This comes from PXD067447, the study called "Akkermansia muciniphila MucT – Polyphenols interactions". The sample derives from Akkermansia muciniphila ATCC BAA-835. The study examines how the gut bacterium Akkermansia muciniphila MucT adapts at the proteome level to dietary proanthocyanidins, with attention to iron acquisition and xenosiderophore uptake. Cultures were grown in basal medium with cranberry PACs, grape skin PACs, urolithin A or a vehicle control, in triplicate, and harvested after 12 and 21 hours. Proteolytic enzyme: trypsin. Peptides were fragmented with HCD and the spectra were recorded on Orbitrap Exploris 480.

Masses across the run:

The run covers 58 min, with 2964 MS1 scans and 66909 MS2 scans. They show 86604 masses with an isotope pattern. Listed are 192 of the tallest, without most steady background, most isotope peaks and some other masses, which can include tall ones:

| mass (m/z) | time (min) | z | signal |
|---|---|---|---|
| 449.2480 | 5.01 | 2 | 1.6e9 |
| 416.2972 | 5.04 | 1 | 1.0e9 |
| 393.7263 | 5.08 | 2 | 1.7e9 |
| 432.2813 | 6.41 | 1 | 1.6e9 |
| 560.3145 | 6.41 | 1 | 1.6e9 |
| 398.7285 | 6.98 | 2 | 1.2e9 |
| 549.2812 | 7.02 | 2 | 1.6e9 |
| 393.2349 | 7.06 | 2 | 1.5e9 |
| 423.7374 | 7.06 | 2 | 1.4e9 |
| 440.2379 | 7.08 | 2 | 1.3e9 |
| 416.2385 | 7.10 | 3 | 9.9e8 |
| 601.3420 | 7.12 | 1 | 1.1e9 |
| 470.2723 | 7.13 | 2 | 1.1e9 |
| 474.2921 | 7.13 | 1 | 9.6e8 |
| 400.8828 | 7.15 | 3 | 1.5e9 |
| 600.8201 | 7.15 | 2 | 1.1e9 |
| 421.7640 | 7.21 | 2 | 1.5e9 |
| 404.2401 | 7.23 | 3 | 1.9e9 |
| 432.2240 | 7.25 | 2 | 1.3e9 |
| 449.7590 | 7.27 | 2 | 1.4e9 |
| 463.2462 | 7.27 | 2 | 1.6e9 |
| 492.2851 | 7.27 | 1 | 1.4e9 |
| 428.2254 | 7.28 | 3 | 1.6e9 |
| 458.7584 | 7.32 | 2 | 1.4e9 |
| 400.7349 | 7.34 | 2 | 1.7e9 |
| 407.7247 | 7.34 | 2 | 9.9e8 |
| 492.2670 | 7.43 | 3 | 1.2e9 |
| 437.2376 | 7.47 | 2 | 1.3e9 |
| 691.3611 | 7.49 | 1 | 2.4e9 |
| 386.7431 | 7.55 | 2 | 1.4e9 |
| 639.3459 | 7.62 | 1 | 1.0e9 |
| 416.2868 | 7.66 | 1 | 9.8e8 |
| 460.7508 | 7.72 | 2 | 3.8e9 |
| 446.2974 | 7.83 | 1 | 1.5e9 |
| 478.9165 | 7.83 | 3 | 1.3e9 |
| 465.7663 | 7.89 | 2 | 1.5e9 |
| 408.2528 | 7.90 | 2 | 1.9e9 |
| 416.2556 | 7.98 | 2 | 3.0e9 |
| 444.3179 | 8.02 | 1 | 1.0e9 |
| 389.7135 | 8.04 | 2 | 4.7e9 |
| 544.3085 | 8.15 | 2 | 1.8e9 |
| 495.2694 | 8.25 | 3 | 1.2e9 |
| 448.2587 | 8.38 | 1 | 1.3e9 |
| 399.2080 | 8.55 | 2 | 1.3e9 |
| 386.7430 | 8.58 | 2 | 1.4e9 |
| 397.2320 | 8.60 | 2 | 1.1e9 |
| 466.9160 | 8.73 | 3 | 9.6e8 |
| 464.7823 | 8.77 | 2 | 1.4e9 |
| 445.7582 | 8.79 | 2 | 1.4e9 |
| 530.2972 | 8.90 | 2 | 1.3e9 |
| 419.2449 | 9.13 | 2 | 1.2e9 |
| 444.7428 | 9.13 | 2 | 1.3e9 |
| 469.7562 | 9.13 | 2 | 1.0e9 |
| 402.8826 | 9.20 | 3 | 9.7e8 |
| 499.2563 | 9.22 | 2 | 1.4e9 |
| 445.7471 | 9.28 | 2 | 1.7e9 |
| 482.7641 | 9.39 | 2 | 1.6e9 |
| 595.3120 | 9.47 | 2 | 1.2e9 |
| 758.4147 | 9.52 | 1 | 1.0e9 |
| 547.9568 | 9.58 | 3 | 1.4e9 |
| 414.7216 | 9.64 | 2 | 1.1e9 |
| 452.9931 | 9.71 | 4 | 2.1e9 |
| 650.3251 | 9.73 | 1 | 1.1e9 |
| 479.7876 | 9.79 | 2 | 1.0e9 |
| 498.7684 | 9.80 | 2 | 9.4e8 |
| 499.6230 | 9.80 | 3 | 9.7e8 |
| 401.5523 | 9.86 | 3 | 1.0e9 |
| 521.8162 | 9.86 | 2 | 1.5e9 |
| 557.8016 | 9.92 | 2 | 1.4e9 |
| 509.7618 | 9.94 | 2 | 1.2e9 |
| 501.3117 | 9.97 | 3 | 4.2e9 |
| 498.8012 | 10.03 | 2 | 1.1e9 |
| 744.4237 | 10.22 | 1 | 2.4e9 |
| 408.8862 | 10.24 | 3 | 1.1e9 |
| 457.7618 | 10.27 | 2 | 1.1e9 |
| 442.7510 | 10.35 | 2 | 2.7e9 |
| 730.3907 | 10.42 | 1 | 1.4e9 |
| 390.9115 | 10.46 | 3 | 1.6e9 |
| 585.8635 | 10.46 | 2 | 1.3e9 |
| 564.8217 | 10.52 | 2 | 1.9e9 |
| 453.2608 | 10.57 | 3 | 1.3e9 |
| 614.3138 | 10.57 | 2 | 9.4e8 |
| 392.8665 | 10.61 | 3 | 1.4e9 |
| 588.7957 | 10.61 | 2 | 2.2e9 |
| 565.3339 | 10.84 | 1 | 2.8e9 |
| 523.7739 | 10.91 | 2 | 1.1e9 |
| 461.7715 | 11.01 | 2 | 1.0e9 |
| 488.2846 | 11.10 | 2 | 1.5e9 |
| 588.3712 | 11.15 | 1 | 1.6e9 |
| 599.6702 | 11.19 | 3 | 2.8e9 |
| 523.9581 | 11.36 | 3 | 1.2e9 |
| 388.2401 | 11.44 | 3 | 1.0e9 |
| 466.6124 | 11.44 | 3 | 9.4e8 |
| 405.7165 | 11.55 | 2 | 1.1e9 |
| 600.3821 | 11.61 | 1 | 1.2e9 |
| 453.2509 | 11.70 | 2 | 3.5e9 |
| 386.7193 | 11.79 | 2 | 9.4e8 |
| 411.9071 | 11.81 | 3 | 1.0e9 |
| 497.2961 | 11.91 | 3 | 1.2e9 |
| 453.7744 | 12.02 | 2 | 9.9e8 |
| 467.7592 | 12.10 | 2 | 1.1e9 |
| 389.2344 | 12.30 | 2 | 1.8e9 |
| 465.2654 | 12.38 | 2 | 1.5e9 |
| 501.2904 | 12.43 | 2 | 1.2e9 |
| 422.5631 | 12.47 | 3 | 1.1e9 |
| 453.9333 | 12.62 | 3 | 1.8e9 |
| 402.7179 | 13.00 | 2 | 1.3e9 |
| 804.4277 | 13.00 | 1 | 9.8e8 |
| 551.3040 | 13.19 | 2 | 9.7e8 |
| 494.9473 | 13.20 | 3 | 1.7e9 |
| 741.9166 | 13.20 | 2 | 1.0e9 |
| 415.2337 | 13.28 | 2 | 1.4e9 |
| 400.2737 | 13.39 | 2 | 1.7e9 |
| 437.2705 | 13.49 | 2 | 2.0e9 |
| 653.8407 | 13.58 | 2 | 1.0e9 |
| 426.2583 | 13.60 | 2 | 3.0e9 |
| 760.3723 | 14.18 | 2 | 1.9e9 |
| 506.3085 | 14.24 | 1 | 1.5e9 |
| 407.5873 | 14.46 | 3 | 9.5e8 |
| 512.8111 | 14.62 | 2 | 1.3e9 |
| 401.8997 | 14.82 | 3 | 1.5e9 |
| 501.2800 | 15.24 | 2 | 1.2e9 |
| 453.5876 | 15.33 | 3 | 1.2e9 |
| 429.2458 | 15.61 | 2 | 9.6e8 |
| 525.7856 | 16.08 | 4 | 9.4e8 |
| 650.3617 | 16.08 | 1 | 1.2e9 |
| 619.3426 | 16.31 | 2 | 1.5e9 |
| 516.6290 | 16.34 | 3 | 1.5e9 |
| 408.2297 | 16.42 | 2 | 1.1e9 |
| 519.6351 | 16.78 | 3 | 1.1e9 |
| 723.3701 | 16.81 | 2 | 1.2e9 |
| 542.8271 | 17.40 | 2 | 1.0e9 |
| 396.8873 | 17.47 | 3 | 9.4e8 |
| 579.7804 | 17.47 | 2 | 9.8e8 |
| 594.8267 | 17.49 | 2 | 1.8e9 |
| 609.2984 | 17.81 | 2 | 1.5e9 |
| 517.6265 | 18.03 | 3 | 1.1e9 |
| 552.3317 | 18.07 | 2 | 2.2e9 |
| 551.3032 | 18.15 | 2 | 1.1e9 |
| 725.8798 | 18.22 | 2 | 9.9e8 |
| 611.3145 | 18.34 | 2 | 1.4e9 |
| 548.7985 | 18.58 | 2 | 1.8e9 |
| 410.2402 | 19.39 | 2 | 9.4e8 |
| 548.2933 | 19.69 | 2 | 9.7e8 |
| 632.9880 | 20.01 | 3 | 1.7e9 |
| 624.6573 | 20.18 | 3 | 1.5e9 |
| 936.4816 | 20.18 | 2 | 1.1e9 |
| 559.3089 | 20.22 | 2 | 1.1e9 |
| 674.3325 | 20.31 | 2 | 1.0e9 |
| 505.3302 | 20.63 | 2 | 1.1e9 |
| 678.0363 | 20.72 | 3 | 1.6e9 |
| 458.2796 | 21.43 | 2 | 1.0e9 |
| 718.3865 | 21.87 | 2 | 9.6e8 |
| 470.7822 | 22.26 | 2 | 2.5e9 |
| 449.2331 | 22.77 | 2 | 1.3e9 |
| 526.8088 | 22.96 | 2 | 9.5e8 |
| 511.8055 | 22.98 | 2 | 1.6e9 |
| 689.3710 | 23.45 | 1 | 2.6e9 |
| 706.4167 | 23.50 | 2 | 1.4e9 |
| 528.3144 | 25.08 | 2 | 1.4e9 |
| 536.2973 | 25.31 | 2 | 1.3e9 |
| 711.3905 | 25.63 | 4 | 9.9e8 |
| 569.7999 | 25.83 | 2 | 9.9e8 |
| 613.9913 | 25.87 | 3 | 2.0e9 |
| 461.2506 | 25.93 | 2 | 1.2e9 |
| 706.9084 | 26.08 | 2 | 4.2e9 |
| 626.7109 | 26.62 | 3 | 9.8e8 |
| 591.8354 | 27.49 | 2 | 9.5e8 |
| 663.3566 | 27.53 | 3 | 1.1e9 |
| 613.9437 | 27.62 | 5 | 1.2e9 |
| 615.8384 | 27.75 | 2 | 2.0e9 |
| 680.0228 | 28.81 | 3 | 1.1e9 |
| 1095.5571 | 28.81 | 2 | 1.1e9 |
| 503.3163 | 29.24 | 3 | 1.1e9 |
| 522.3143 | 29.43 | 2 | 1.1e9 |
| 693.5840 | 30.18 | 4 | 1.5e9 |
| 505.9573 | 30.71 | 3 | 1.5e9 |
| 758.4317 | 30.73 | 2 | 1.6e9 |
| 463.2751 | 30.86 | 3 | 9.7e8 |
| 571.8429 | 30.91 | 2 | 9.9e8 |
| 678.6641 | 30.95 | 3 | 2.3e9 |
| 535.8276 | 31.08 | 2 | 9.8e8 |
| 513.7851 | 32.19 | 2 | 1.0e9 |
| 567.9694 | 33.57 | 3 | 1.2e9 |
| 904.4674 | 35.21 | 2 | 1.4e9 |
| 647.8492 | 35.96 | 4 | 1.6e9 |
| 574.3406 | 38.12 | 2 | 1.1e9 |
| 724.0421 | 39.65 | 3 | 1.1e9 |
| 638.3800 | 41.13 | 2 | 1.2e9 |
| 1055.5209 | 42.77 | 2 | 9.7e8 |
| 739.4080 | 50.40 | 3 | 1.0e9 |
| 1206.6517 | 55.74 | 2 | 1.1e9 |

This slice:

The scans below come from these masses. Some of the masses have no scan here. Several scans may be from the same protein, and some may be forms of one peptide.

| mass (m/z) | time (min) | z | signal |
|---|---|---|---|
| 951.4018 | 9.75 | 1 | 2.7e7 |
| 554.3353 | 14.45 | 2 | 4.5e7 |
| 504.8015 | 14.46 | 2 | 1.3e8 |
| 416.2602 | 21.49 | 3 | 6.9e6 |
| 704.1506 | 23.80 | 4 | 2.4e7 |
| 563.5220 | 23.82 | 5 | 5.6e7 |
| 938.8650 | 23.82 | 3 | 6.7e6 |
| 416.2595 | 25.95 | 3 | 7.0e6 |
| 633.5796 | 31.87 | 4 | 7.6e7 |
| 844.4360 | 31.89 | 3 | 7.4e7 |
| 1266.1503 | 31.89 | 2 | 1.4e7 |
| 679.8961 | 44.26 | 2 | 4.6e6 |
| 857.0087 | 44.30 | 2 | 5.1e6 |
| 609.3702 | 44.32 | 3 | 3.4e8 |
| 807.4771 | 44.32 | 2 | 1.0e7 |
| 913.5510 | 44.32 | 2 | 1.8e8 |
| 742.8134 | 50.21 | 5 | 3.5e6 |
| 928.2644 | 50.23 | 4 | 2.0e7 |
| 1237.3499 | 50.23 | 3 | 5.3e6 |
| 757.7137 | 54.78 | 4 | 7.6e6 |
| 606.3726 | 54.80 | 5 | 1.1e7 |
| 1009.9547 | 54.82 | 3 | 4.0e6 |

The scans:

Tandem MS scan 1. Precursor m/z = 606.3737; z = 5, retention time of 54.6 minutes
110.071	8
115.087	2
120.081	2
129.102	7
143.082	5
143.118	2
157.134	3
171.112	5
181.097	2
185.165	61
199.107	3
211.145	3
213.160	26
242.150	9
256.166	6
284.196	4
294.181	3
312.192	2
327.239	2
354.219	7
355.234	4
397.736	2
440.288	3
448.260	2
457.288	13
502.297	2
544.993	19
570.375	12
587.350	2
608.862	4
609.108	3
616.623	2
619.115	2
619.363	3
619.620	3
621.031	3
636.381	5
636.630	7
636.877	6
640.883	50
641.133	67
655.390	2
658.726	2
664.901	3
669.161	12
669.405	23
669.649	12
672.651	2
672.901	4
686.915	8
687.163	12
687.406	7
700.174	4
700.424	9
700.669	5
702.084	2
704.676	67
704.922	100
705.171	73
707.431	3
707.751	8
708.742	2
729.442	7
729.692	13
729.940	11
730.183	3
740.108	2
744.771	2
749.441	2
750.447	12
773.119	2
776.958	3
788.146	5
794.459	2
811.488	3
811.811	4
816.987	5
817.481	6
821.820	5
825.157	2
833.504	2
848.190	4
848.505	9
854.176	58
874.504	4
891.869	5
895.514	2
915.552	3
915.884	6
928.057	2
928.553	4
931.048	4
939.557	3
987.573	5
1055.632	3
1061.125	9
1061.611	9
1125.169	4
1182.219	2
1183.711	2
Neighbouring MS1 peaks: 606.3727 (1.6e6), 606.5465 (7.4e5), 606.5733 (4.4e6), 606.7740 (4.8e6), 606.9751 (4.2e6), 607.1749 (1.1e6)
Proposed peptide: IVAALPTIKFLLDQGARLVLTSHLGRPK
Conf.: highly likely
Protein: Phosphoglycerate kinase (pgk, B2UKW8)
Annotated peaks:
y4: 457.288
y5: 570.375
y6: 707.431
y6²⁺: 354.219
y7: 794.459
y7²⁺: 397.736
y8: 895.514
y8²⁺: 448.260
y15²⁺: 816.987
y15³⁺: 544.993
y16²⁺: 874.504
y17²⁺: 931.048
y17³⁺: 621.031
y18²⁺: 987.573
y18³⁺: 658.726
y19²⁺: 1061.125
y19³⁺: 707.751
y20²⁺: 1125.169
y20³⁺: 750.447
y21³⁺: 788.146
y22³⁺: 821.820
y23³⁺: 854.176
y24³⁺: 891.869
y25³⁺: 915.552
b2: 213.160
b3: 284.196
b4: 355.234
y1-H2O: 129.102
b16-H2O²⁺: 817.481
a2: 185.165
a4: 327.239
VAA internal: 242.150
AAL internal: 256.166
LPT-H2O internal: 294.181
LPT internal: 312.192
PTIK internal: 440.288
immonium H: 110.071
immonium F: 120.081
y25³⁺+i: 915.884

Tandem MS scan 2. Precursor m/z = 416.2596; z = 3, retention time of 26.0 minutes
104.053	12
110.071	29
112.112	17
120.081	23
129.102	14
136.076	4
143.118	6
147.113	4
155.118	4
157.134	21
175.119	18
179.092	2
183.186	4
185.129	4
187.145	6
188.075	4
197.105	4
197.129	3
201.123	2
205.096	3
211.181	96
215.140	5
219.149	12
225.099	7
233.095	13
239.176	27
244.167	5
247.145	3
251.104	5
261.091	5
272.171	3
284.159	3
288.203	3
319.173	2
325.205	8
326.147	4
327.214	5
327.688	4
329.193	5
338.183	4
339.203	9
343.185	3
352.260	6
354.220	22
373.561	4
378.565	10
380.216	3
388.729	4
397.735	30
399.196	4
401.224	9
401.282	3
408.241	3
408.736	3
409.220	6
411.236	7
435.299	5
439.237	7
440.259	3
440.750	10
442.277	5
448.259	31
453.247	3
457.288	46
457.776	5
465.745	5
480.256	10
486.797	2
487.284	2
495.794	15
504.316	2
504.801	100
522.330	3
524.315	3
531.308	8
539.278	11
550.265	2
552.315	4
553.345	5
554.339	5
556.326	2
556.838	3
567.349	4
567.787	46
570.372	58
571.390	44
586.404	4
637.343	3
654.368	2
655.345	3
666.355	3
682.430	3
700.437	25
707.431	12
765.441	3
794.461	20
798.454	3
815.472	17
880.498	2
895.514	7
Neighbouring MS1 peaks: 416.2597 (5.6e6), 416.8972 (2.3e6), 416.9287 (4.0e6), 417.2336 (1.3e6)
Compared with scan 1, the neutral mass is about 1781.08 Da lighter. The peaks in common include scan 1's y4, y5, y6, y6²⁺, y7, y7²⁺, y8 and y8²⁺.
Proposed peptide: [Delta:H(2)C(2)]-LVLTSHLGRPK
Conf.: highly likely
Protein: Phosphoglycerate kinase (pgk, B2UKW8)
Annotated peaks:
y1: 147.113
y2: 244.167
y4: 457.288
y5: 570.372
y6: 707.431
y6²⁺: 354.220
y7: 794.461
y7²⁺: 397.735
y8: 895.514
y8²⁺: 448.259
y9²⁺: 504.801
y10²⁺: 554.339
b2: 239.176
b3: 352.260
b6²⁺: 339.203
y1-H2O: 129.102
y4-NH3: 440.259
y5-NH3: 553.345
y7-H2O²⁺: 388.729
y9-H2O²⁺: 495.794
b4-H2O: 435.299
b5-H2O: 522.330
a1: 112.112
a2: 211.181
LT-CO internal: 187.145
SH-CO internal: 197.105
LT-H2O internal: 197.129
LT internal: 215.140
SH internal: 225.099
TSH internal: 326.147
LGR internal: 327.214
SHL internal: 338.183
immonium H: 110.071

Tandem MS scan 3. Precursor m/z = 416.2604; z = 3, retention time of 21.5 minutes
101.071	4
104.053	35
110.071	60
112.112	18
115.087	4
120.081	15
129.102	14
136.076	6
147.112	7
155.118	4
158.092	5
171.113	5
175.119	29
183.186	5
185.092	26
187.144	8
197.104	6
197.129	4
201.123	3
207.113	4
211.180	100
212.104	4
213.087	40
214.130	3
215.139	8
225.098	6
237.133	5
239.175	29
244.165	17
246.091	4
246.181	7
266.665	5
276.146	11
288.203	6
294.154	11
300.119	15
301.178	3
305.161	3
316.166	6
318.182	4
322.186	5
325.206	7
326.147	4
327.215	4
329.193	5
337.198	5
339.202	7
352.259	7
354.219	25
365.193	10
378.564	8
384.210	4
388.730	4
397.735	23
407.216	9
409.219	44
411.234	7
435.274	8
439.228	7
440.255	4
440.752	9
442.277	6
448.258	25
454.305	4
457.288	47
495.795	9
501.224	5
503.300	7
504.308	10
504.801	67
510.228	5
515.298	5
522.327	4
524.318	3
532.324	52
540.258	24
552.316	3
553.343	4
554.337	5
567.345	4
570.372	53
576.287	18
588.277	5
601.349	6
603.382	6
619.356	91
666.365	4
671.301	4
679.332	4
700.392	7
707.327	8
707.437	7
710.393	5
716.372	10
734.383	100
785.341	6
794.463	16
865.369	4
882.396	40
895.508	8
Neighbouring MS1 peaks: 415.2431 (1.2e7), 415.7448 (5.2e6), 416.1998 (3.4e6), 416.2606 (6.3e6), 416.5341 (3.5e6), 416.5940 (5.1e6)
Same precursor as scan 2, but 4 min earlier. Recurring here: that scan's y6, y6²⁺, y7, y7²⁺, y8, y8²⁺, y9²⁺ and y10²⁺.
Proposed peptide: [Delta:H(2)C(2)]-LVLTSHLGRPK
Conf.: more likely than not
Protein: Phosphoglycerate kinase (pgk, B2UKW8), if the peptide is right
Annotated peaks:
y1: 147.112
y2: 244.165
y4: 457.288
y5: 570.372
y6: 707.437
y6²⁺: 354.219
y7: 794.463
y7²⁺: 397.735
y8: 895.508
y8²⁺: 448.258
y9²⁺: 504.801
y10²⁺: 554.337
b2: 239.175
b3: 352.259
b6²⁺: 339.202
y1-H2O: 129.102
y5-NH3: 553.343
y7-H2O²⁺: 388.730
y9-H2O²⁺: 495.795
b5-H2O: 522.327
a1: 112.112
a2: 211.180
TSH internal: 326.147
LGR internal: 327.215
LTSH internal: 439.228
immonium H: 110.071

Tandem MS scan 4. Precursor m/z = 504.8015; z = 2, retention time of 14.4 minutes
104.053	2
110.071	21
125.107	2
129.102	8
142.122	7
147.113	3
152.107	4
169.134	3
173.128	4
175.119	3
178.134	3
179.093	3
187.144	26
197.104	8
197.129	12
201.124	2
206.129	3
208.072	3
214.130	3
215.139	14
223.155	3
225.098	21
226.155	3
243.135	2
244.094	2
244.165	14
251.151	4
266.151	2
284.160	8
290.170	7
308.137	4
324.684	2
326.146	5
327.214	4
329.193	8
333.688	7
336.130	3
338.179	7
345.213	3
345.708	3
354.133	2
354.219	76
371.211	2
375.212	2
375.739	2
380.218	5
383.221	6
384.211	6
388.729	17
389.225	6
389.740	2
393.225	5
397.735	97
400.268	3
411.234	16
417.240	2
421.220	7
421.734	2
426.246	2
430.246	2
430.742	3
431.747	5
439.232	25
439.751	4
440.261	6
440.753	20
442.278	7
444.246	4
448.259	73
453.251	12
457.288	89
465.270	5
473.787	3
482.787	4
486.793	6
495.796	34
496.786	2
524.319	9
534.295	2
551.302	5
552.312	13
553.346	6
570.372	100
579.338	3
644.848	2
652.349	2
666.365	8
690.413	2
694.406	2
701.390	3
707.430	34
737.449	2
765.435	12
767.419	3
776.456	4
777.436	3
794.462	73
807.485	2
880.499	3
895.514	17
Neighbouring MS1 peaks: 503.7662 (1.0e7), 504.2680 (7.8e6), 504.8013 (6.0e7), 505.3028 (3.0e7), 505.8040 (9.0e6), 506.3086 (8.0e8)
Compared with scan 1, the neutral mass is about 2019.24 Da lighter. Recurring here: that scan's y4, y5, y6, y6²⁺, y7, y7²⁺, y8 and y8²⁺.
Proposed peptide: LTSHLGRPK
Conf.: almost certain
Protein: Phosphoglycerate kinase (pgk, B2UKW8)
Annotated peaks:
y1: 147.113
y2: 244.165
y3: 400.268
y4: 457.288
y5: 570.372
y6: 707.430
y6²⁺: 354.219
y7: 794.462
y7²⁺: 397.735
y8: 895.514
y8²⁺: 448.259
b2: 215.139
b4: 439.232
b5: 552.312
b7: 765.435
b7²⁺: 383.221
b8²⁺: 431.747
y1-H2O: 129.102
y2-H2O: 226.155
y4-NH3: 440.261
y5-NH3: 553.346
y6-NH3²⁺: 345.708
y7-H2O: 776.456
y7-NH3: 777.436
y7-H2O²⁺: 388.729
y7-NH3²⁺: 389.225
b2-H2O: 197.129
b3-H2O: 284.160
b4-H2O: 421.220
a2: 187.144
a4: 411.234
a5: 524.319
precursor-H2O²⁺: 495.796
SH-CO internal: 197.104
GR internal: 214.130
HL-CO internal: 223.155
SH internal: 225.098
HL internal: 251.151
TSH-H2O internal: 308.137
TSH internal: 326.146
LGR internal: 327.214
immonium H: 110.071

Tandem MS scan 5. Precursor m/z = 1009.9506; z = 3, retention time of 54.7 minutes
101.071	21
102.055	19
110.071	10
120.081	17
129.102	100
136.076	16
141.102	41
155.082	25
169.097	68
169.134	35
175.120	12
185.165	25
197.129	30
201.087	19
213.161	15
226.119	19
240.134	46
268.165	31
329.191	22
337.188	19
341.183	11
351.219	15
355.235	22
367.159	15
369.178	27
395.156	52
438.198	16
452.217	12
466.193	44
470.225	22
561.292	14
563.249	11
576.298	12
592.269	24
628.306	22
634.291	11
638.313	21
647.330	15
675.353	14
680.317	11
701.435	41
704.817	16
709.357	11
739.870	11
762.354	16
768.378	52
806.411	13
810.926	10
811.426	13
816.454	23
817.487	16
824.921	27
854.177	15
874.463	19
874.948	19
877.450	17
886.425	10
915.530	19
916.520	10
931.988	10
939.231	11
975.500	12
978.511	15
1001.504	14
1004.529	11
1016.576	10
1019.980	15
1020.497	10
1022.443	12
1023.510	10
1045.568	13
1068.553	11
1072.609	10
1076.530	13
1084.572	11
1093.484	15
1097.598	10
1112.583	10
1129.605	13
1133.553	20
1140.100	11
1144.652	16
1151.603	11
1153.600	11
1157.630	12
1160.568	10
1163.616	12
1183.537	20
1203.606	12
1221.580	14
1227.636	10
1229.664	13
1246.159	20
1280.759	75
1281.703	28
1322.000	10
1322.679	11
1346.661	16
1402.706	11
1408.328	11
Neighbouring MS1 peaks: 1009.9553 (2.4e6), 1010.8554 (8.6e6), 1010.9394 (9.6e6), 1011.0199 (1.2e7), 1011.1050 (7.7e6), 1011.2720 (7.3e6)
Proposed peptide: IVAALPTIKFLLDQGARLVLTSHLGRPK
Conf.: about even
Protein: Phosphoglycerate kinase (pgk, B2UKW8), if the peptide is right
Annotated peaks:
y23²⁺: 1280.759
y26²⁺: 1408.328
y26³⁺: 939.231
b2: 213.161
b4: 355.235
y1-H2O: 129.102
b16-H2O²⁺: 817.487
a2: 185.165
immonium Q: 101.071
immonium H: 110.071
immonium F: 120.081

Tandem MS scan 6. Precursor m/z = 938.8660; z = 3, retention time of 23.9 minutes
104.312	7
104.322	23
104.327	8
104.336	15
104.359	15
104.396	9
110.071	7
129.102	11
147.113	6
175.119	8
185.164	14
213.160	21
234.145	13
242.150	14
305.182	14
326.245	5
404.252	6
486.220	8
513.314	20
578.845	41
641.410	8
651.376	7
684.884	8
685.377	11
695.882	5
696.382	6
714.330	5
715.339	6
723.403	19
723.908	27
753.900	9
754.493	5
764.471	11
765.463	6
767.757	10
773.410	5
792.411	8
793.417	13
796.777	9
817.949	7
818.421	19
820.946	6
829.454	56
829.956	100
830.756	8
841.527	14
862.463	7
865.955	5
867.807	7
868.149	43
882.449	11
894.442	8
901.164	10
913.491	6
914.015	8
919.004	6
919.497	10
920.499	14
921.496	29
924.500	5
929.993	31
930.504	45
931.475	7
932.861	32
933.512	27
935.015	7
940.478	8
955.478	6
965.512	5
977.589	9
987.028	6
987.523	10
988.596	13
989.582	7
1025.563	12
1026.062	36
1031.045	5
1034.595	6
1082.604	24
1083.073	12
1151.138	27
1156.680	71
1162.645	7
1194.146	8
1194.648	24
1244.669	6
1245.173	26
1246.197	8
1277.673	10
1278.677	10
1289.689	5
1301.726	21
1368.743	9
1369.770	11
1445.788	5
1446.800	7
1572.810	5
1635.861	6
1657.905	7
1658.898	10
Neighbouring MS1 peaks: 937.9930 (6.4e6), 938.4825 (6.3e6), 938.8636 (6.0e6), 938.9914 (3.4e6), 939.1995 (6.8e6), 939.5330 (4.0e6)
Proposed peptide: LVLTSHLGRPKN[Deamidated]EPDPAFSLKPVAAR
Conf.: highly likely
Protein: Phosphoglycerate kinase (pgk, B2UKW8)
Annotated peaks:
y1: 175.119
y5: 513.314
y6: 641.410
y7: 754.493
y8: 841.527
y9: 988.596
y11: 1156.680
y11²⁺: 578.845
y13: 1368.743
y13²⁺: 684.884
y17²⁺: 919.497
y19²⁺: 1026.062
y20²⁺: 1082.604
y21²⁺: 1151.138
y22²⁺: 1194.648
y23²⁺: 1245.173
y24²⁺: 1301.726
y24³⁺: 868.149
y25³⁺: 901.164
b2: 213.160
b3: 326.245
b6: 651.376
b7: 764.471
b9: 977.589
b13: 1446.800
b13²⁺: 723.908
b15: 1658.898
b15²⁺: 829.956
b18²⁺: 987.523
b19²⁺: 1031.045
y16-NH3²⁺: 862.463
b15-H2O²⁺: 820.946
a2: 185.164
precursor-H2O³⁺: 932.861
VAA internal: 242.150
immonium H: 110.071

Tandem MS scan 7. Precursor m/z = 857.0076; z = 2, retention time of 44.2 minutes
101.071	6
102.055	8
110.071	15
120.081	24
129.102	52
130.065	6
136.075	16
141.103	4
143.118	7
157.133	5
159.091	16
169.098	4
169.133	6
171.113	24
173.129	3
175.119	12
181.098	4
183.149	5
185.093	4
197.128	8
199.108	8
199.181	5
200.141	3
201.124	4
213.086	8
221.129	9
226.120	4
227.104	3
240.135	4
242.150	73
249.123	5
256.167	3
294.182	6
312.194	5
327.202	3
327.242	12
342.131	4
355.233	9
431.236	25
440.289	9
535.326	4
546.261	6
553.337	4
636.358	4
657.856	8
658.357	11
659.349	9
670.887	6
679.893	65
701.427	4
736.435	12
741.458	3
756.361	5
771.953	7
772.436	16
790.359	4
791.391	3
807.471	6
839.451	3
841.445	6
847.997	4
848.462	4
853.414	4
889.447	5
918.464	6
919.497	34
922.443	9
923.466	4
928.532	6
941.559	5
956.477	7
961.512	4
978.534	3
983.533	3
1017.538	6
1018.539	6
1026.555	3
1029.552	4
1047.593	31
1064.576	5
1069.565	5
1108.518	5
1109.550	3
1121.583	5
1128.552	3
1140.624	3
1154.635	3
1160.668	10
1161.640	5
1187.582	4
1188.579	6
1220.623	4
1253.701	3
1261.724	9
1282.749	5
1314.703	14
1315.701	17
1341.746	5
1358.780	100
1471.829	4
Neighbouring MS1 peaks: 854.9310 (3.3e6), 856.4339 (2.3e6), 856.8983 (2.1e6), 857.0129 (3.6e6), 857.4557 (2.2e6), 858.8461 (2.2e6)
Proposed peptide: VAALPTIKFLLDQGAR
Conf.: almost certain
Protein: Phosphoglycerate kinase (pgk, B2UKW8)
Annotated peaks:
y1: 175.119
y4: 431.236
y5: 546.261
y6: 659.349
y7: 772.436
y8: 919.497
y9: 1047.593
y10: 1160.668
y11: 1261.724
y12: 1358.780
y12²⁺: 679.893
y13²⁺: 736.435
y14²⁺: 771.953
y15²⁺: 807.471
b2: 171.113
b3: 242.150
b4: 355.233
b6: 553.337
y12-NH3: 1341.746
y12-H2O²⁺: 670.887
b6-H2O: 535.326
a2: 143.118
precursor-H2O²⁺: 847.997
PT-H2O internal: 181.098
PT internal: 199.108
AAL internal: 256.167
LPT-H2O internal: 294.182
LPT internal: 312.194
PTIK internal: 440.289
immonium Q: 101.071
immonium F: 120.081

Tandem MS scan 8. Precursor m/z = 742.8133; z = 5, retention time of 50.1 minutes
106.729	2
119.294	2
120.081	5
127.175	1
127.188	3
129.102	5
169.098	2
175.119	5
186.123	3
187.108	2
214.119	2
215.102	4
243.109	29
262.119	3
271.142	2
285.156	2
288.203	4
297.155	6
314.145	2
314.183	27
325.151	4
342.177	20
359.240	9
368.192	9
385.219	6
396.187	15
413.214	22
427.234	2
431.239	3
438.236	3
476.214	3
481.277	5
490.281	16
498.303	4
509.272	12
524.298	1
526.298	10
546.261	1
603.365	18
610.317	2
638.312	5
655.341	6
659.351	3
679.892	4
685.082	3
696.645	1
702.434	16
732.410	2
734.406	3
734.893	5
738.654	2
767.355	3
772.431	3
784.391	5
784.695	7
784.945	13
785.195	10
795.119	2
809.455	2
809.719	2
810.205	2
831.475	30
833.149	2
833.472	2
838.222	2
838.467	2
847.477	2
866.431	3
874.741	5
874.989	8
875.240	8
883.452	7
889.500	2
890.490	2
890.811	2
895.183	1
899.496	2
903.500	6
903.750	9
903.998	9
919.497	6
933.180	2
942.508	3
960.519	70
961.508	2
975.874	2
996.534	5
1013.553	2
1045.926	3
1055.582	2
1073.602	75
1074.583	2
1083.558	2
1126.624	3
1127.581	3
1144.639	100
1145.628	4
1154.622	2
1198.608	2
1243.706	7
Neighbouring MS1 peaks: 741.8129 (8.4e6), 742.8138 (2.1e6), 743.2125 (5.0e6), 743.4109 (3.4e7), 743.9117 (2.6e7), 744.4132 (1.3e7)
Against scan 7, the neutral mass is about 1997.03 Da heavier. The peaks in common include that scan's y1, y4, y5, y6, y7, y8 and y12²⁺.
Proposed peptide: VDFNVPLKDGEITNDARIVAALPTIKFLLDQGAR
Conf.: highly likely
Protein: Phosphoglycerate kinase (pgk, B2UKW8)
Annotated peaks:
y1: 175.119
y4: 431.239
y5: 546.261
y6: 659.351
y7: 772.431
y8: 919.497
y9²⁺: 524.298
y12²⁺: 679.892
y19³⁺: 685.082
y22³⁺: 795.119
y26³⁺: 933.180
y27³⁺: 975.874
y28³⁺: 1013.553
y29³⁺: 1045.926
b2: 215.102
b4: 476.214
b29³⁺: 1055.582
y11-H2O: 1243.706
b12-H2O²⁺: 655.341
a2: 187.108
immonium F: 120.081
Probable second peptide in the scan: AGNVALEEVIMALR (2+), giving b3 243.109, y2 288.203, b4 342.177, y3 359.240, b5 413.214, y4 490.281, b6 526.298, y5 603.365, y6 702.434, y7 831.475, b9 883.452, y8 960.519, b10 996.534, y9 1073.602, b11 1127.581, y10 1144.639, b12 1198.608

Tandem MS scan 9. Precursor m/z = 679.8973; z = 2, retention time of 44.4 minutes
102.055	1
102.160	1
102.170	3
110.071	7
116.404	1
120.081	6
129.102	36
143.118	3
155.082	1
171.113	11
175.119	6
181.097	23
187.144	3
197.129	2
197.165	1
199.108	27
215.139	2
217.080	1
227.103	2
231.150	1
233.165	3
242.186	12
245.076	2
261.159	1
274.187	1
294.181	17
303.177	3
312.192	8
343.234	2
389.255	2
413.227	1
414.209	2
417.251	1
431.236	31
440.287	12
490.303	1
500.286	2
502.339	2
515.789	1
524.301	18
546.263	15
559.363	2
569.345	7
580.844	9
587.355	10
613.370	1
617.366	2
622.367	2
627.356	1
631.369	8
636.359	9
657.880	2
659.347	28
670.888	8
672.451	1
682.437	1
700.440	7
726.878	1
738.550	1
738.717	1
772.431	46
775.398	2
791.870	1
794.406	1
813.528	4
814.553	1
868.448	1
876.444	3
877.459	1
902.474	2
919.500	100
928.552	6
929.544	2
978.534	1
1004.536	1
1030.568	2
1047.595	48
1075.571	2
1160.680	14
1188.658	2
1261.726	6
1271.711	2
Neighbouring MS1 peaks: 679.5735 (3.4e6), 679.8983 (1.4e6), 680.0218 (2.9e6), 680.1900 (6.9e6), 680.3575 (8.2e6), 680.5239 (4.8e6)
Against scan 7, this peptide measures about 354.22 Da lighter. Recurring here: that scan's y4, y5, y6, y7, y8, y9, y10 and y11.
Proposed peptide: PTIKFLLDQGAR
Conf.: almost certain
Protein: Phosphoglycerate kinase (pgk, B2UKW8)
Annotated peaks:
y1: 175.119
y3: 303.177
y4: 431.236
y5: 546.263
y6: 659.347
y7: 772.431
y8: 919.500
y9: 1047.595
y9²⁺: 524.301
y10: 1160.680
y10²⁺: 580.844
y11: 1261.726
y11²⁺: 631.369
b2: 199.108
b3: 312.192
b4: 440.287
b5: 587.355
b6: 700.440
b7: 813.528
b8: 928.552
y4-H2O: 413.227
y4-NH3: 414.209
y8-NH3: 902.474
y9-NH3: 1030.568
y9-NH3²⁺: 515.789
y11-H2O²⁺: 622.367
b2-H2O: 181.097
b3-H2O: 294.181
b5-H2O: 569.345
a2: 171.113
a5: 559.363
precursor-H2O²⁺: 670.888
TI-CO internal: 187.144
TI-H2O internal: 197.129
TI internal: 215.139
FL-CO internal: 233.165
IK internal: 242.186
FL internal: 261.159
TIK internal: 343.234
IKF internal: 389.255
TIKF internal: 490.303
IKFL internal: 502.339
immonium F: 120.081

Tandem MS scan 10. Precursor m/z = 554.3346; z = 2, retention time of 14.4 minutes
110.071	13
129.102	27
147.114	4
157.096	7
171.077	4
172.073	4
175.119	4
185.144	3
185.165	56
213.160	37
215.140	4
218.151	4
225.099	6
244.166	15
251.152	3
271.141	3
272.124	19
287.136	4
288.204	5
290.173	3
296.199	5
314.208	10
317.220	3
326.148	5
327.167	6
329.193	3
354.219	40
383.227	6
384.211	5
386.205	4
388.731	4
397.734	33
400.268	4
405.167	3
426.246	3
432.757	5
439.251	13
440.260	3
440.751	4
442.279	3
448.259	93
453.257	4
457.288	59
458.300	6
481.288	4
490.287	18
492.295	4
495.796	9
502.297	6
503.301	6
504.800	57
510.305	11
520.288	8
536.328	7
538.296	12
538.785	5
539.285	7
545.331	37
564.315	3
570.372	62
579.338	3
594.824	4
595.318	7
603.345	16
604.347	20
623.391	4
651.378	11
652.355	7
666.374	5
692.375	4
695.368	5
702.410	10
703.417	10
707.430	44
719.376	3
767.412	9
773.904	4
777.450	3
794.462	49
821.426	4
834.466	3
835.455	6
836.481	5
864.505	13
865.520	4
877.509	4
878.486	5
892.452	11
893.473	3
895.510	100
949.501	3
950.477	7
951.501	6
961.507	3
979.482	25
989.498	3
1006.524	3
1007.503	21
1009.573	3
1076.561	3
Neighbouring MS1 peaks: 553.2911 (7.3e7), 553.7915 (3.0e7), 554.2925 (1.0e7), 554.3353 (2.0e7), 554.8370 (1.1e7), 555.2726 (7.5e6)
Against scan 4, the neutral mass is about 99.07 Da heavier. The two peak together, so the shorter may have broken off the longer in the ion source. Shared peaks include that scan's y4, y5, y6, y6²⁺, y7, y7²⁺, y8 and y8²⁺. Shifted by that mass, divided by the ion's charge: that scan's b2 to 314.208 (b3 here), b4 to 538.296 (b5 here), b5 to 651.378 (b6 here), b7 to 864.505 (b8 here), b7²⁺ to 432.757 (b8²⁺ here).
Proposed peptide: VLTSHLGRPK
Conf.: almost certain
Protein: Phosphoglycerate kinase (pgk, B2UKW8)
Annotated peaks:
y1: 147.114
y2: 244.166
y3: 400.268
y4: 457.288
y5: 570.372
y6: 707.430
y6²⁺: 354.219
y7: 794.462
y7²⁺: 397.734
y8: 895.510
y8²⁺: 448.259
y9²⁺: 504.800
b2: 213.160
b3: 314.208
b5: 538.296
b6: 651.378
b8: 864.505
b8²⁺: 432.757
y1-H2O: 129.102
y4-NH3: 440.260
y7-H2O²⁺: 388.731
y8-NH3: 878.486
y8-H2O²⁺: 439.251
y9-H2O²⁺: 495.796
b3-H2O: 296.199
b4-H2O: 383.227
b5-H2O: 520.288
a2: 185.165
a5: 510.305
a6: 623.391
precursor-H2O²⁺: 545.331
LT internal: 215.140
SH internal: 225.099
HL internal: 251.152
TSH internal: 326.148
immonium H: 110.071

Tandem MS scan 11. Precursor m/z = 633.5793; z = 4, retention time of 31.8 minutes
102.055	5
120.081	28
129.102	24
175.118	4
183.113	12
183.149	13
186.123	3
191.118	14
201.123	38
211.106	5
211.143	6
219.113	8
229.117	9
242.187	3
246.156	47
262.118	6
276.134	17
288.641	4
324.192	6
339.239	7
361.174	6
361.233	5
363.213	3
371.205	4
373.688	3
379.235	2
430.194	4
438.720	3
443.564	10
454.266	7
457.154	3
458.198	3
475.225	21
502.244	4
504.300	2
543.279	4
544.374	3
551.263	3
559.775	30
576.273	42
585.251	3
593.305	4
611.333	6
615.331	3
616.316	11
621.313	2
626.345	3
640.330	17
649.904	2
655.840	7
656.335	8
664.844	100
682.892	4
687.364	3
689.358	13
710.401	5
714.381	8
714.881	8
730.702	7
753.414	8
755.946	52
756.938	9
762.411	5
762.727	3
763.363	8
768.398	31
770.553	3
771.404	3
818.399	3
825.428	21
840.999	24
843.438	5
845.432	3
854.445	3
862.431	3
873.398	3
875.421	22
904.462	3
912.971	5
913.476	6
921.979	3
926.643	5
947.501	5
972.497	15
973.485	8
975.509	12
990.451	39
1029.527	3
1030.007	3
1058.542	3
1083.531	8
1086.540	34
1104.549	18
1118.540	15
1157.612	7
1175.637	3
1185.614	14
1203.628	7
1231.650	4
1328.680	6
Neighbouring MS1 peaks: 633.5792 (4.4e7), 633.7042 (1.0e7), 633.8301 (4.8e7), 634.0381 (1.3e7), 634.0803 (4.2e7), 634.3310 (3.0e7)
Proposed peptide: EVLMRVDFNVPLKDGEITNDAR
Conf.: almost certain
Protein: Phosphoglycerate kinase (pgk, B2UKW8)
Annotated peaks:
y1: 175.118
y2: 246.156
y4: 475.225
y5: 576.273
y5²⁺: 288.641
y6: 689.358
y7: 818.399
y8: 875.421
y9: 990.451
y10: 1118.540
y10²⁺: 559.775
y11²⁺: 616.316
y12: 1328.680
y12²⁺: 664.844
y12³⁺: 443.564
y13²⁺: 714.381
y14²⁺: 771.404
y19³⁺: 730.702
y20³⁺: 768.398
b2: 229.117
b7: 843.438
b9: 1104.549
b10: 1203.628
b16²⁺: 921.979
y4-NH3: 458.198
y10-NH3²⁺: 551.263
y12-H2O²⁺: 655.840
y12-NH3²⁺: 656.335
b2-H2O: 211.106
b3-H2O: 324.192
b5-H2O: 611.333
b6-H2O: 710.401
b7-H2O: 825.428
b8-H2O: 972.497
b8-NH3: 973.485
b9-H2O: 1086.540
b10-H2O: 1185.614
b10-H2O²⁺: 593.305
b16-H2O²⁺: 912.971
a1: 102.055
a2: 201.123
PL-CO internal: 183.149
PL internal: 211.143
LK internal: 242.187
FN internal: 262.118
PLK internal: 339.239
RVD internal: 371.205
KDGE internal: 430.194
PLKD internal: 454.266
MRVD internal: 502.244
PLKDGE internal: 640.330
immonium F: 120.081
y13²⁺+i: 714.881
b16-H2O²⁺+i: 913.476

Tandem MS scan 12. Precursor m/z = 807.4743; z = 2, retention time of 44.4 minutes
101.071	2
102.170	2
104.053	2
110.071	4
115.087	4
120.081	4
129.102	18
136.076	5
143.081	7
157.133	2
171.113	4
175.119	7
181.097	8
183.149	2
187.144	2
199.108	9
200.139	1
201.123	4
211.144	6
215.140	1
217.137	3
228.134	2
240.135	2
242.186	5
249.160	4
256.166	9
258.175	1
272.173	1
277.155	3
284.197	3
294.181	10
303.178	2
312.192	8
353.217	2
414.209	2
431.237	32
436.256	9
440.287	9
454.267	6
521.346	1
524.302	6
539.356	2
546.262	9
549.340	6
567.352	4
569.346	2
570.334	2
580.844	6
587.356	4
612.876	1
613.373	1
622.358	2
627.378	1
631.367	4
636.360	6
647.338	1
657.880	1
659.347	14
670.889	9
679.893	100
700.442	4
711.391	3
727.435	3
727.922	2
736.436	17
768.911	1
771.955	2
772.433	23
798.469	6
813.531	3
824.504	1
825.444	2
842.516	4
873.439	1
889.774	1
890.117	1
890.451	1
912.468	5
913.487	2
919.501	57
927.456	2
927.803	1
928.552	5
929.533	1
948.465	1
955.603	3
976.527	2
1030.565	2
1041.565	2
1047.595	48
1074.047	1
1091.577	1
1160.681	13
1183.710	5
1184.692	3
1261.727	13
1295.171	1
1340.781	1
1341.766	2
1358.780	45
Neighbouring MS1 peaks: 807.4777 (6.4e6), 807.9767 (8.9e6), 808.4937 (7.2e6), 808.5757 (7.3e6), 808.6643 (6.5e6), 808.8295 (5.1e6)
Relative to scan 7, this peptide measures about 99.07 Da lighter. The two peak together, so the shorter may have broken off the longer in the ion source. Recurring here: scan 7's y8, y9, y10, y11, y12, y12²⁺, y13²⁺ and y14²⁺. Moved by the same mass: scan 7's b3 to 143.081 (b2 here), b4 to 256.166 (b3 here), b6 to 454.267 (b5 here).
Proposed peptide: AALPTIKFLLDQGAR
Conf.: almost certain
Protein: Phosphoglycerate kinase (pgk, B2UKW8)
Annotated peaks:
y1: 175.119
y3: 303.178
y4: 431.237
y5: 546.262
y6: 659.347
y7: 772.433
y8: 919.501
y9: 1047.595
y9²⁺: 524.302
y10: 1160.681
y10²⁺: 580.844
y11: 1261.727
y11²⁺: 631.367
y12: 1358.780
y12²⁺: 679.893
y13²⁺: 736.436
y14²⁺: 771.955
b2: 143.081
b3: 256.166
b4: 353.217
b5: 454.267
b6: 567.352
b8: 842.516
b9: 955.603
b11: 1183.710
y4-NH3: 414.209
y9-NH3: 1030.565
y11-H2O²⁺: 622.358
y12-H2O: 1340.781
y12-NH3: 1341.766
y12-H2O²⁺: 670.889
y13-H2O²⁺: 727.435
y13-NH3²⁺: 727.922
b5-H2O: 436.256
b6-H2O: 549.340
b8-H2O: 824.504
a2: 115.087
a6: 539.356
precursor-H2O²⁺: 798.469
PT-CO internal: 171.113
PT-H2O internal: 181.097
LP-CO internal: 183.149
TI-CO internal: 187.144
PT internal: 199.108
LP internal: 211.144
TI internal: 215.140
IK internal: 242.186
LPT-H2O internal: 294.181
LPT internal: 312.192
PTIK internal: 440.287
PTIKF internal: 587.356
PTIKFL internal: 700.442
immonium Q: 101.071
immonium F: 120.081

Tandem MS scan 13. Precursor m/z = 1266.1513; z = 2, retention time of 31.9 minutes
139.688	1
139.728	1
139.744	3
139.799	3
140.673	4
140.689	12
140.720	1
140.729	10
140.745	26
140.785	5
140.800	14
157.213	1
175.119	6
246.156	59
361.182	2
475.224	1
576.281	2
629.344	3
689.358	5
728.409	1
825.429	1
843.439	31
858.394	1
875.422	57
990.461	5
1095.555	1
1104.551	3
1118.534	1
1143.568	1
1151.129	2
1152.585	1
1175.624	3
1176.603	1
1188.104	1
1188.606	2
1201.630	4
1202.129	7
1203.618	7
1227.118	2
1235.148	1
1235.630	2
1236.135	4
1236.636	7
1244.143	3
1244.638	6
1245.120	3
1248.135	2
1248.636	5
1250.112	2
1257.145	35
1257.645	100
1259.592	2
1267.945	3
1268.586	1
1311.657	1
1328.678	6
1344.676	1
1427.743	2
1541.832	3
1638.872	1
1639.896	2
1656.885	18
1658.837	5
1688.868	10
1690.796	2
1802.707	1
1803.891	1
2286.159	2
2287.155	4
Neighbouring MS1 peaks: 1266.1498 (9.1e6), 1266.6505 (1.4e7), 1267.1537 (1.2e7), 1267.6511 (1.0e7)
The same neutral mass as scan 11, at another charge and at about the same time. The peaks in common include that scan's y2, y4, y5, y6, y8, y9, y10 and y12.
Proposed peptide: EVLMRVDFNVPLKDGEITNDAR
Conf.: almost certain
Protein: Phosphoglycerate kinase (pgk, B2UKW8)
Annotated peaks:
y1: 175.119
y2: 246.156
y3: 361.182
y4: 475.224
y5: 576.281
y6: 689.358
y8: 875.422
y9: 990.461
y10: 1118.534
y12: 1328.678
y13: 1427.743
y15: 1688.868
y16: 1803.891
y19²⁺: 1095.555
y21²⁺: 1201.630
b5: 629.344
b6: 728.409
b7: 843.439
b9: 1104.551
b10: 1203.618
b13: 1541.832
b14: 1656.885
b20: 2286.159
b20²⁺: 1143.568
y8-NH3: 858.394
y12-NH3: 1311.657
b7-H2O: 825.429
b14-H2O: 1638.872
a10: 1175.624
precursor-H2O²⁺: 1257.145
precursor-NH3²⁺: 1257.645
y21²⁺+i: 1202.129
b20+i: 2287.155

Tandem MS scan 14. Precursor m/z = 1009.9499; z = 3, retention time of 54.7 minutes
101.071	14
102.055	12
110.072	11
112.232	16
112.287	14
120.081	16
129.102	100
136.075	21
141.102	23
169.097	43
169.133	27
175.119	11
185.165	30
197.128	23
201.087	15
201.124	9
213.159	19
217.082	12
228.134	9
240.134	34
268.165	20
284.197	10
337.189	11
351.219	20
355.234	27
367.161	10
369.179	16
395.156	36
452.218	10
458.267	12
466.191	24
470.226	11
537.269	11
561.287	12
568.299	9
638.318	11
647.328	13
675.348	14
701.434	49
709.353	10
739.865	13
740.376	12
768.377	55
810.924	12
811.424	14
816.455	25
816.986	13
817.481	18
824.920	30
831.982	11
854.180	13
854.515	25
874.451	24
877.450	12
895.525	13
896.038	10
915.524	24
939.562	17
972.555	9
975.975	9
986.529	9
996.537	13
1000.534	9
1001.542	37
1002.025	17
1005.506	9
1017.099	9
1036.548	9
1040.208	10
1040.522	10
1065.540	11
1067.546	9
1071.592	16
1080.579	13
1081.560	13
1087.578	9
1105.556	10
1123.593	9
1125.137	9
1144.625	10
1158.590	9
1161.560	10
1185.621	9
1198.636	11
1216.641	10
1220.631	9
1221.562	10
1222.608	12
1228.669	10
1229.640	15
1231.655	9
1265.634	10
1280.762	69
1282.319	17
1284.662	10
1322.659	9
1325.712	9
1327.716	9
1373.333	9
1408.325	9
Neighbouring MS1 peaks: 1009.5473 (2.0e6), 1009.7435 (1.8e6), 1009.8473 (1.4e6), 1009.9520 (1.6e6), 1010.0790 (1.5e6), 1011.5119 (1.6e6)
Same neutral mass as scan 1, in a different charge state and at about the same time. Shared peaks include scan 1's b2, b3, b4, y8 and y15²⁺.
Proposed peptide: IVAALPTIKFLLDQGARLVLTSHLGRPK
Conf.: about even
Protein: Phosphoglycerate kinase (pgk, B2UKW8), if the peptide is right
Annotated peaks:
y8: 895.525
y15²⁺: 816.986
y23²⁺: 1280.762
y26²⁺: 1408.325
b2: 213.159
b3: 284.197
b4: 355.234
y1-H2O: 129.102
b16-H2O²⁺: 817.481
b17-NH3²⁺: 896.038
a2: 185.165
immonium Q: 101.071
immonium H: 110.072
immonium F: 120.081

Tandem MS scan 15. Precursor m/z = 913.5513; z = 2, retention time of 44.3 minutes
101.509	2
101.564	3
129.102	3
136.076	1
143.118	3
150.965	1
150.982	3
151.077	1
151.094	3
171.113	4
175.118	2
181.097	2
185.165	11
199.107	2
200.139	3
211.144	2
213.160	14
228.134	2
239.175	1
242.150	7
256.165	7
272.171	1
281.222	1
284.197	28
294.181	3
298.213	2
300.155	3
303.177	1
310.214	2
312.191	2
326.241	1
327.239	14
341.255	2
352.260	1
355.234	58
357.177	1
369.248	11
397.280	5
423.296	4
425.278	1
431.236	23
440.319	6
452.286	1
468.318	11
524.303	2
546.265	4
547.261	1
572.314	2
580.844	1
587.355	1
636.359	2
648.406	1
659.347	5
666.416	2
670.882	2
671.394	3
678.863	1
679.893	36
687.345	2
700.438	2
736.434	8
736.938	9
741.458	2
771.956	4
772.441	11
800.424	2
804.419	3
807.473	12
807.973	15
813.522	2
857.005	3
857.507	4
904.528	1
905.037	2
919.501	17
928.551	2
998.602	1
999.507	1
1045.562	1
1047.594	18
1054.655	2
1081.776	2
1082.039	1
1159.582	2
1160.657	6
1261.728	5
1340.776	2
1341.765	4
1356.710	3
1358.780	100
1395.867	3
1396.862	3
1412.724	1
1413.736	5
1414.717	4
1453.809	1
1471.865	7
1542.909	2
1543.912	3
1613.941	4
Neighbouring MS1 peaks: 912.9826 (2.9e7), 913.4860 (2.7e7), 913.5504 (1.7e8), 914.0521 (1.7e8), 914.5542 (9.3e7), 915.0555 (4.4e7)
Relative to scan 7, the neutral mass is about 113.09 Da heavier. The two peak together, so the shorter may have broken off the longer in the ion source. The peaks in common include scan 7's y8, y9, y11, y12, y12²⁺, y13²⁺, y14²⁺ and y15²⁺. Shifted by that mass: that scan's b2 to 284.197 (b3 here), b3 to 355.234 (b4 here), b4 to 468.318 (b5 here), b6 to 666.416 (b7 here).
Proposed peptide: IVAALPTIKFLLDQGAR
Conf.: almost certain
Protein: Phosphoglycerate kinase (pgk, B2UKW8)
Annotated peaks:
y1: 175.118
y3: 303.177
y4: 431.236
y5: 546.265
y6: 659.347
y7: 772.441
y8: 919.501
y9: 1047.594
y9²⁺: 524.303
y10²⁺: 580.844
y11: 1261.728
y12: 1358.780
y12²⁺: 679.893
y13: 1471.865
y13²⁺: 736.434
y14: 1542.909
y14²⁺: 771.956
y15: 1613.941
y15²⁺: 807.473
y16²⁺: 857.005
b2: 213.160
b3: 284.197
b4: 355.234
b5: 468.318
b7: 666.416
b10: 1054.655
b13: 1395.867
y12-H2O: 1340.776
y12-NH3: 1341.765
y12-H2O²⁺: 670.882
b7-H2O: 648.406
a2: 185.165
a4: 327.239
precursor-NH3²⁺: 905.037
PT-H2O internal: 181.097
PT internal: 199.107
LP internal: 211.144
VAA internal: 242.150
AAL internal: 256.165
LPT-H2O internal: 294.181
LPT internal: 312.191
LDQ internal: 357.177
LPTI internal: 425.278
PTIKF internal: 587.355
PTIKFL internal: 700.438
y13²⁺+i: 736.938
y15²⁺+i: 807.973
y16²⁺+i: 857.507
b13+i: 1396.862
y14+i: 1543.912
Probable second peptide in the scan: GIEIGPVDMLIDSNVPR (2+), giving b2 171.113, y2 272.171, b3 300.155, y5 572.314, y6 687.345, y7 800.424, y10 1159.582, y13 1412.724

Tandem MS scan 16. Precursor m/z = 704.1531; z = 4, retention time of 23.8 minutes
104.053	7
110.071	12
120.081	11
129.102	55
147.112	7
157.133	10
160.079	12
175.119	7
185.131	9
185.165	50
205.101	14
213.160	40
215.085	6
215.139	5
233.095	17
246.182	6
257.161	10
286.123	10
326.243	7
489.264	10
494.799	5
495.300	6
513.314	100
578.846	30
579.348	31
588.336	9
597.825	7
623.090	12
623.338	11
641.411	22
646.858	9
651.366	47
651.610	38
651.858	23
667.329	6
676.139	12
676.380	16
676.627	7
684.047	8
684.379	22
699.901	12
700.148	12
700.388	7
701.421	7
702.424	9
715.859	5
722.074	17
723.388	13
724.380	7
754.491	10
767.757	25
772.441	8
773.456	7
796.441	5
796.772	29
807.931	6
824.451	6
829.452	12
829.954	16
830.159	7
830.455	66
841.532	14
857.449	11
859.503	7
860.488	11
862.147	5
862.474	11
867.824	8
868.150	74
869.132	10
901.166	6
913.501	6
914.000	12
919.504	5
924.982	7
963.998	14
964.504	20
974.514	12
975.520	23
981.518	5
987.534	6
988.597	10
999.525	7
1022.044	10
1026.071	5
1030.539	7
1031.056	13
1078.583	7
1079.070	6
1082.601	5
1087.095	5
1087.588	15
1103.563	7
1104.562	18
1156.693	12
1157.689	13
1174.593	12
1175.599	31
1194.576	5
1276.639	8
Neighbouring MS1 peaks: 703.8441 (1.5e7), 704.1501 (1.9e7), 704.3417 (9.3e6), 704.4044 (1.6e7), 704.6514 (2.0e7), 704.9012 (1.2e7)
Compared with scan 6, this peptide measures about 0.99 Da lighter. The peaks in common include that scan's y1, y5, y6, y7, y8, y9, y11 and y11²⁺. Shifted by that mass, divided by the ion's charge: scan 6's b15²⁺ to 829.452, b19²⁺ to 1030.539, y24³⁺ to 867.824.
Proposed peptide: LVLTSHLGRPKNEPDPAFSLKPVAAR
Conf.: highly likely
Protein: Phosphoglycerate kinase (pgk, B2UKW8)
Annotated peaks:
y1: 175.119
y5: 513.314
y5²⁺: 257.161
y6: 641.411
y7: 754.491
y8: 841.532
y9: 988.597
y9²⁺: 494.799
y11: 1156.693
y11²⁺: 578.846
y19³⁺: 684.047
y22³⁺: 796.441
y24³⁺: 867.824
b2: 213.160
b3: 326.243
b15²⁺: 829.452
b17²⁺: 913.501
b19²⁺: 1030.539
b20²⁺: 1087.095
b21³⁺: 767.757
y13-NH3²⁺: 676.380
b19-NH3²⁺: 1022.044
b20-NH3²⁺: 1078.583
a2: 185.165
precursor-NH3⁴⁺: 699.901
immonium H: 110.071
immonium F: 120.081
y9²⁺+i: 495.300
y11²⁺+i: 579.348
precursor-NH3⁴⁺+i: 700.148
b15²⁺+i: 829.954
b17²⁺+i: 914.000
y11+i: 1157.689
Probable second peptide in the scan: MTAEDSALVNEVK (2+), giving y1 147.112, b2 233.095, y2 246.182, y4 489.264, y5 588.336, y6 701.421, y9 974.514, y10 1103.563, y11 1174.593

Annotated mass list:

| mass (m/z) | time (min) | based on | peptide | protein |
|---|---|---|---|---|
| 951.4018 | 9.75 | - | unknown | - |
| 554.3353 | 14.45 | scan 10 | VLTSHLGRPK | pgk |
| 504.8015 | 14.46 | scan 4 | LTSHLGRPK | pgk |
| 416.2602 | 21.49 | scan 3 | [Delta:H(2)C(2)]-LVLTSHLGRPK (uncertain) | pgk, if the peptide is right |
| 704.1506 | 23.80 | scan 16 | LVLTSHLGRPKNEPDPAFSLKPVAAR | pgk |
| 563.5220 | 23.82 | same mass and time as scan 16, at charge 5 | LVLTSHLGRPKNEPDPAFSLKPVAAR | pgk |
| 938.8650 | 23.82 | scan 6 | LVLTSHLGRPKN[Deamidated]EPDPAFSLKPVAAR | pgk |
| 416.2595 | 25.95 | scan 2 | [Delta:H(2)C(2)]-LVLTSHLGRPK | pgk |
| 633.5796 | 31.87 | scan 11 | EVLMRVDFNVPLKDGEITNDAR | pgk |
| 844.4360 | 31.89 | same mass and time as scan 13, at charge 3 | EVLMRVDFNVPLKDGEITNDAR | pgk |
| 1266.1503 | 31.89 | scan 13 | EVLMRVDFNVPLKDGEITNDAR | pgk |
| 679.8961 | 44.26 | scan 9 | PTIKFLLDQGAR | pgk |
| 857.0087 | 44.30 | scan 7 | VAALPTIKFLLDQGAR | pgk |
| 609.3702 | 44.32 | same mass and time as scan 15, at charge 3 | IVAALPTIKFLLDQGAR | pgk |
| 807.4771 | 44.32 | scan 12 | AALPTIKFLLDQGAR | pgk |
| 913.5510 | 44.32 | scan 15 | IVAALPTIKFLLDQGAR | pgk |
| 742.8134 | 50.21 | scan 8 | VDFNVPLKDGEITNDARIVAALPTIKFLLDQGAR | pgk |
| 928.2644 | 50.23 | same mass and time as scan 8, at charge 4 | VDFNVPLKDGEITNDARIVAALPTIKFLLDQGAR | pgk |
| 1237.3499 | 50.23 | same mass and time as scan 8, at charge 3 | VDFNVPLKDGEITNDARIVAALPTIKFLLDQGAR | pgk |
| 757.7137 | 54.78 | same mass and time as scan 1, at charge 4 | IVAALPTIKFLLDQGARLVLTSHLGRPK | pgk |
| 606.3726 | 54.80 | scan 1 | IVAALPTIKFLLDQGARLVLTSHLGRPK | pgk |
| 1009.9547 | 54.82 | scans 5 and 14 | IVAALPTIKFLLDQGARLVLTSHLGRPK (uncertain) | pgk, if the peptide is right |

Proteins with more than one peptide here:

- Scans 1, 2, 4, 6, 7, 8, 9, 10, 11, 12, 13, 15 and 16: 11 peptides of Phosphoglycerate kinase (pgk, B2UKW8). These scans cover residues 15-79 of its 403 residues. Scans 3, 5 and 14 may belong here too.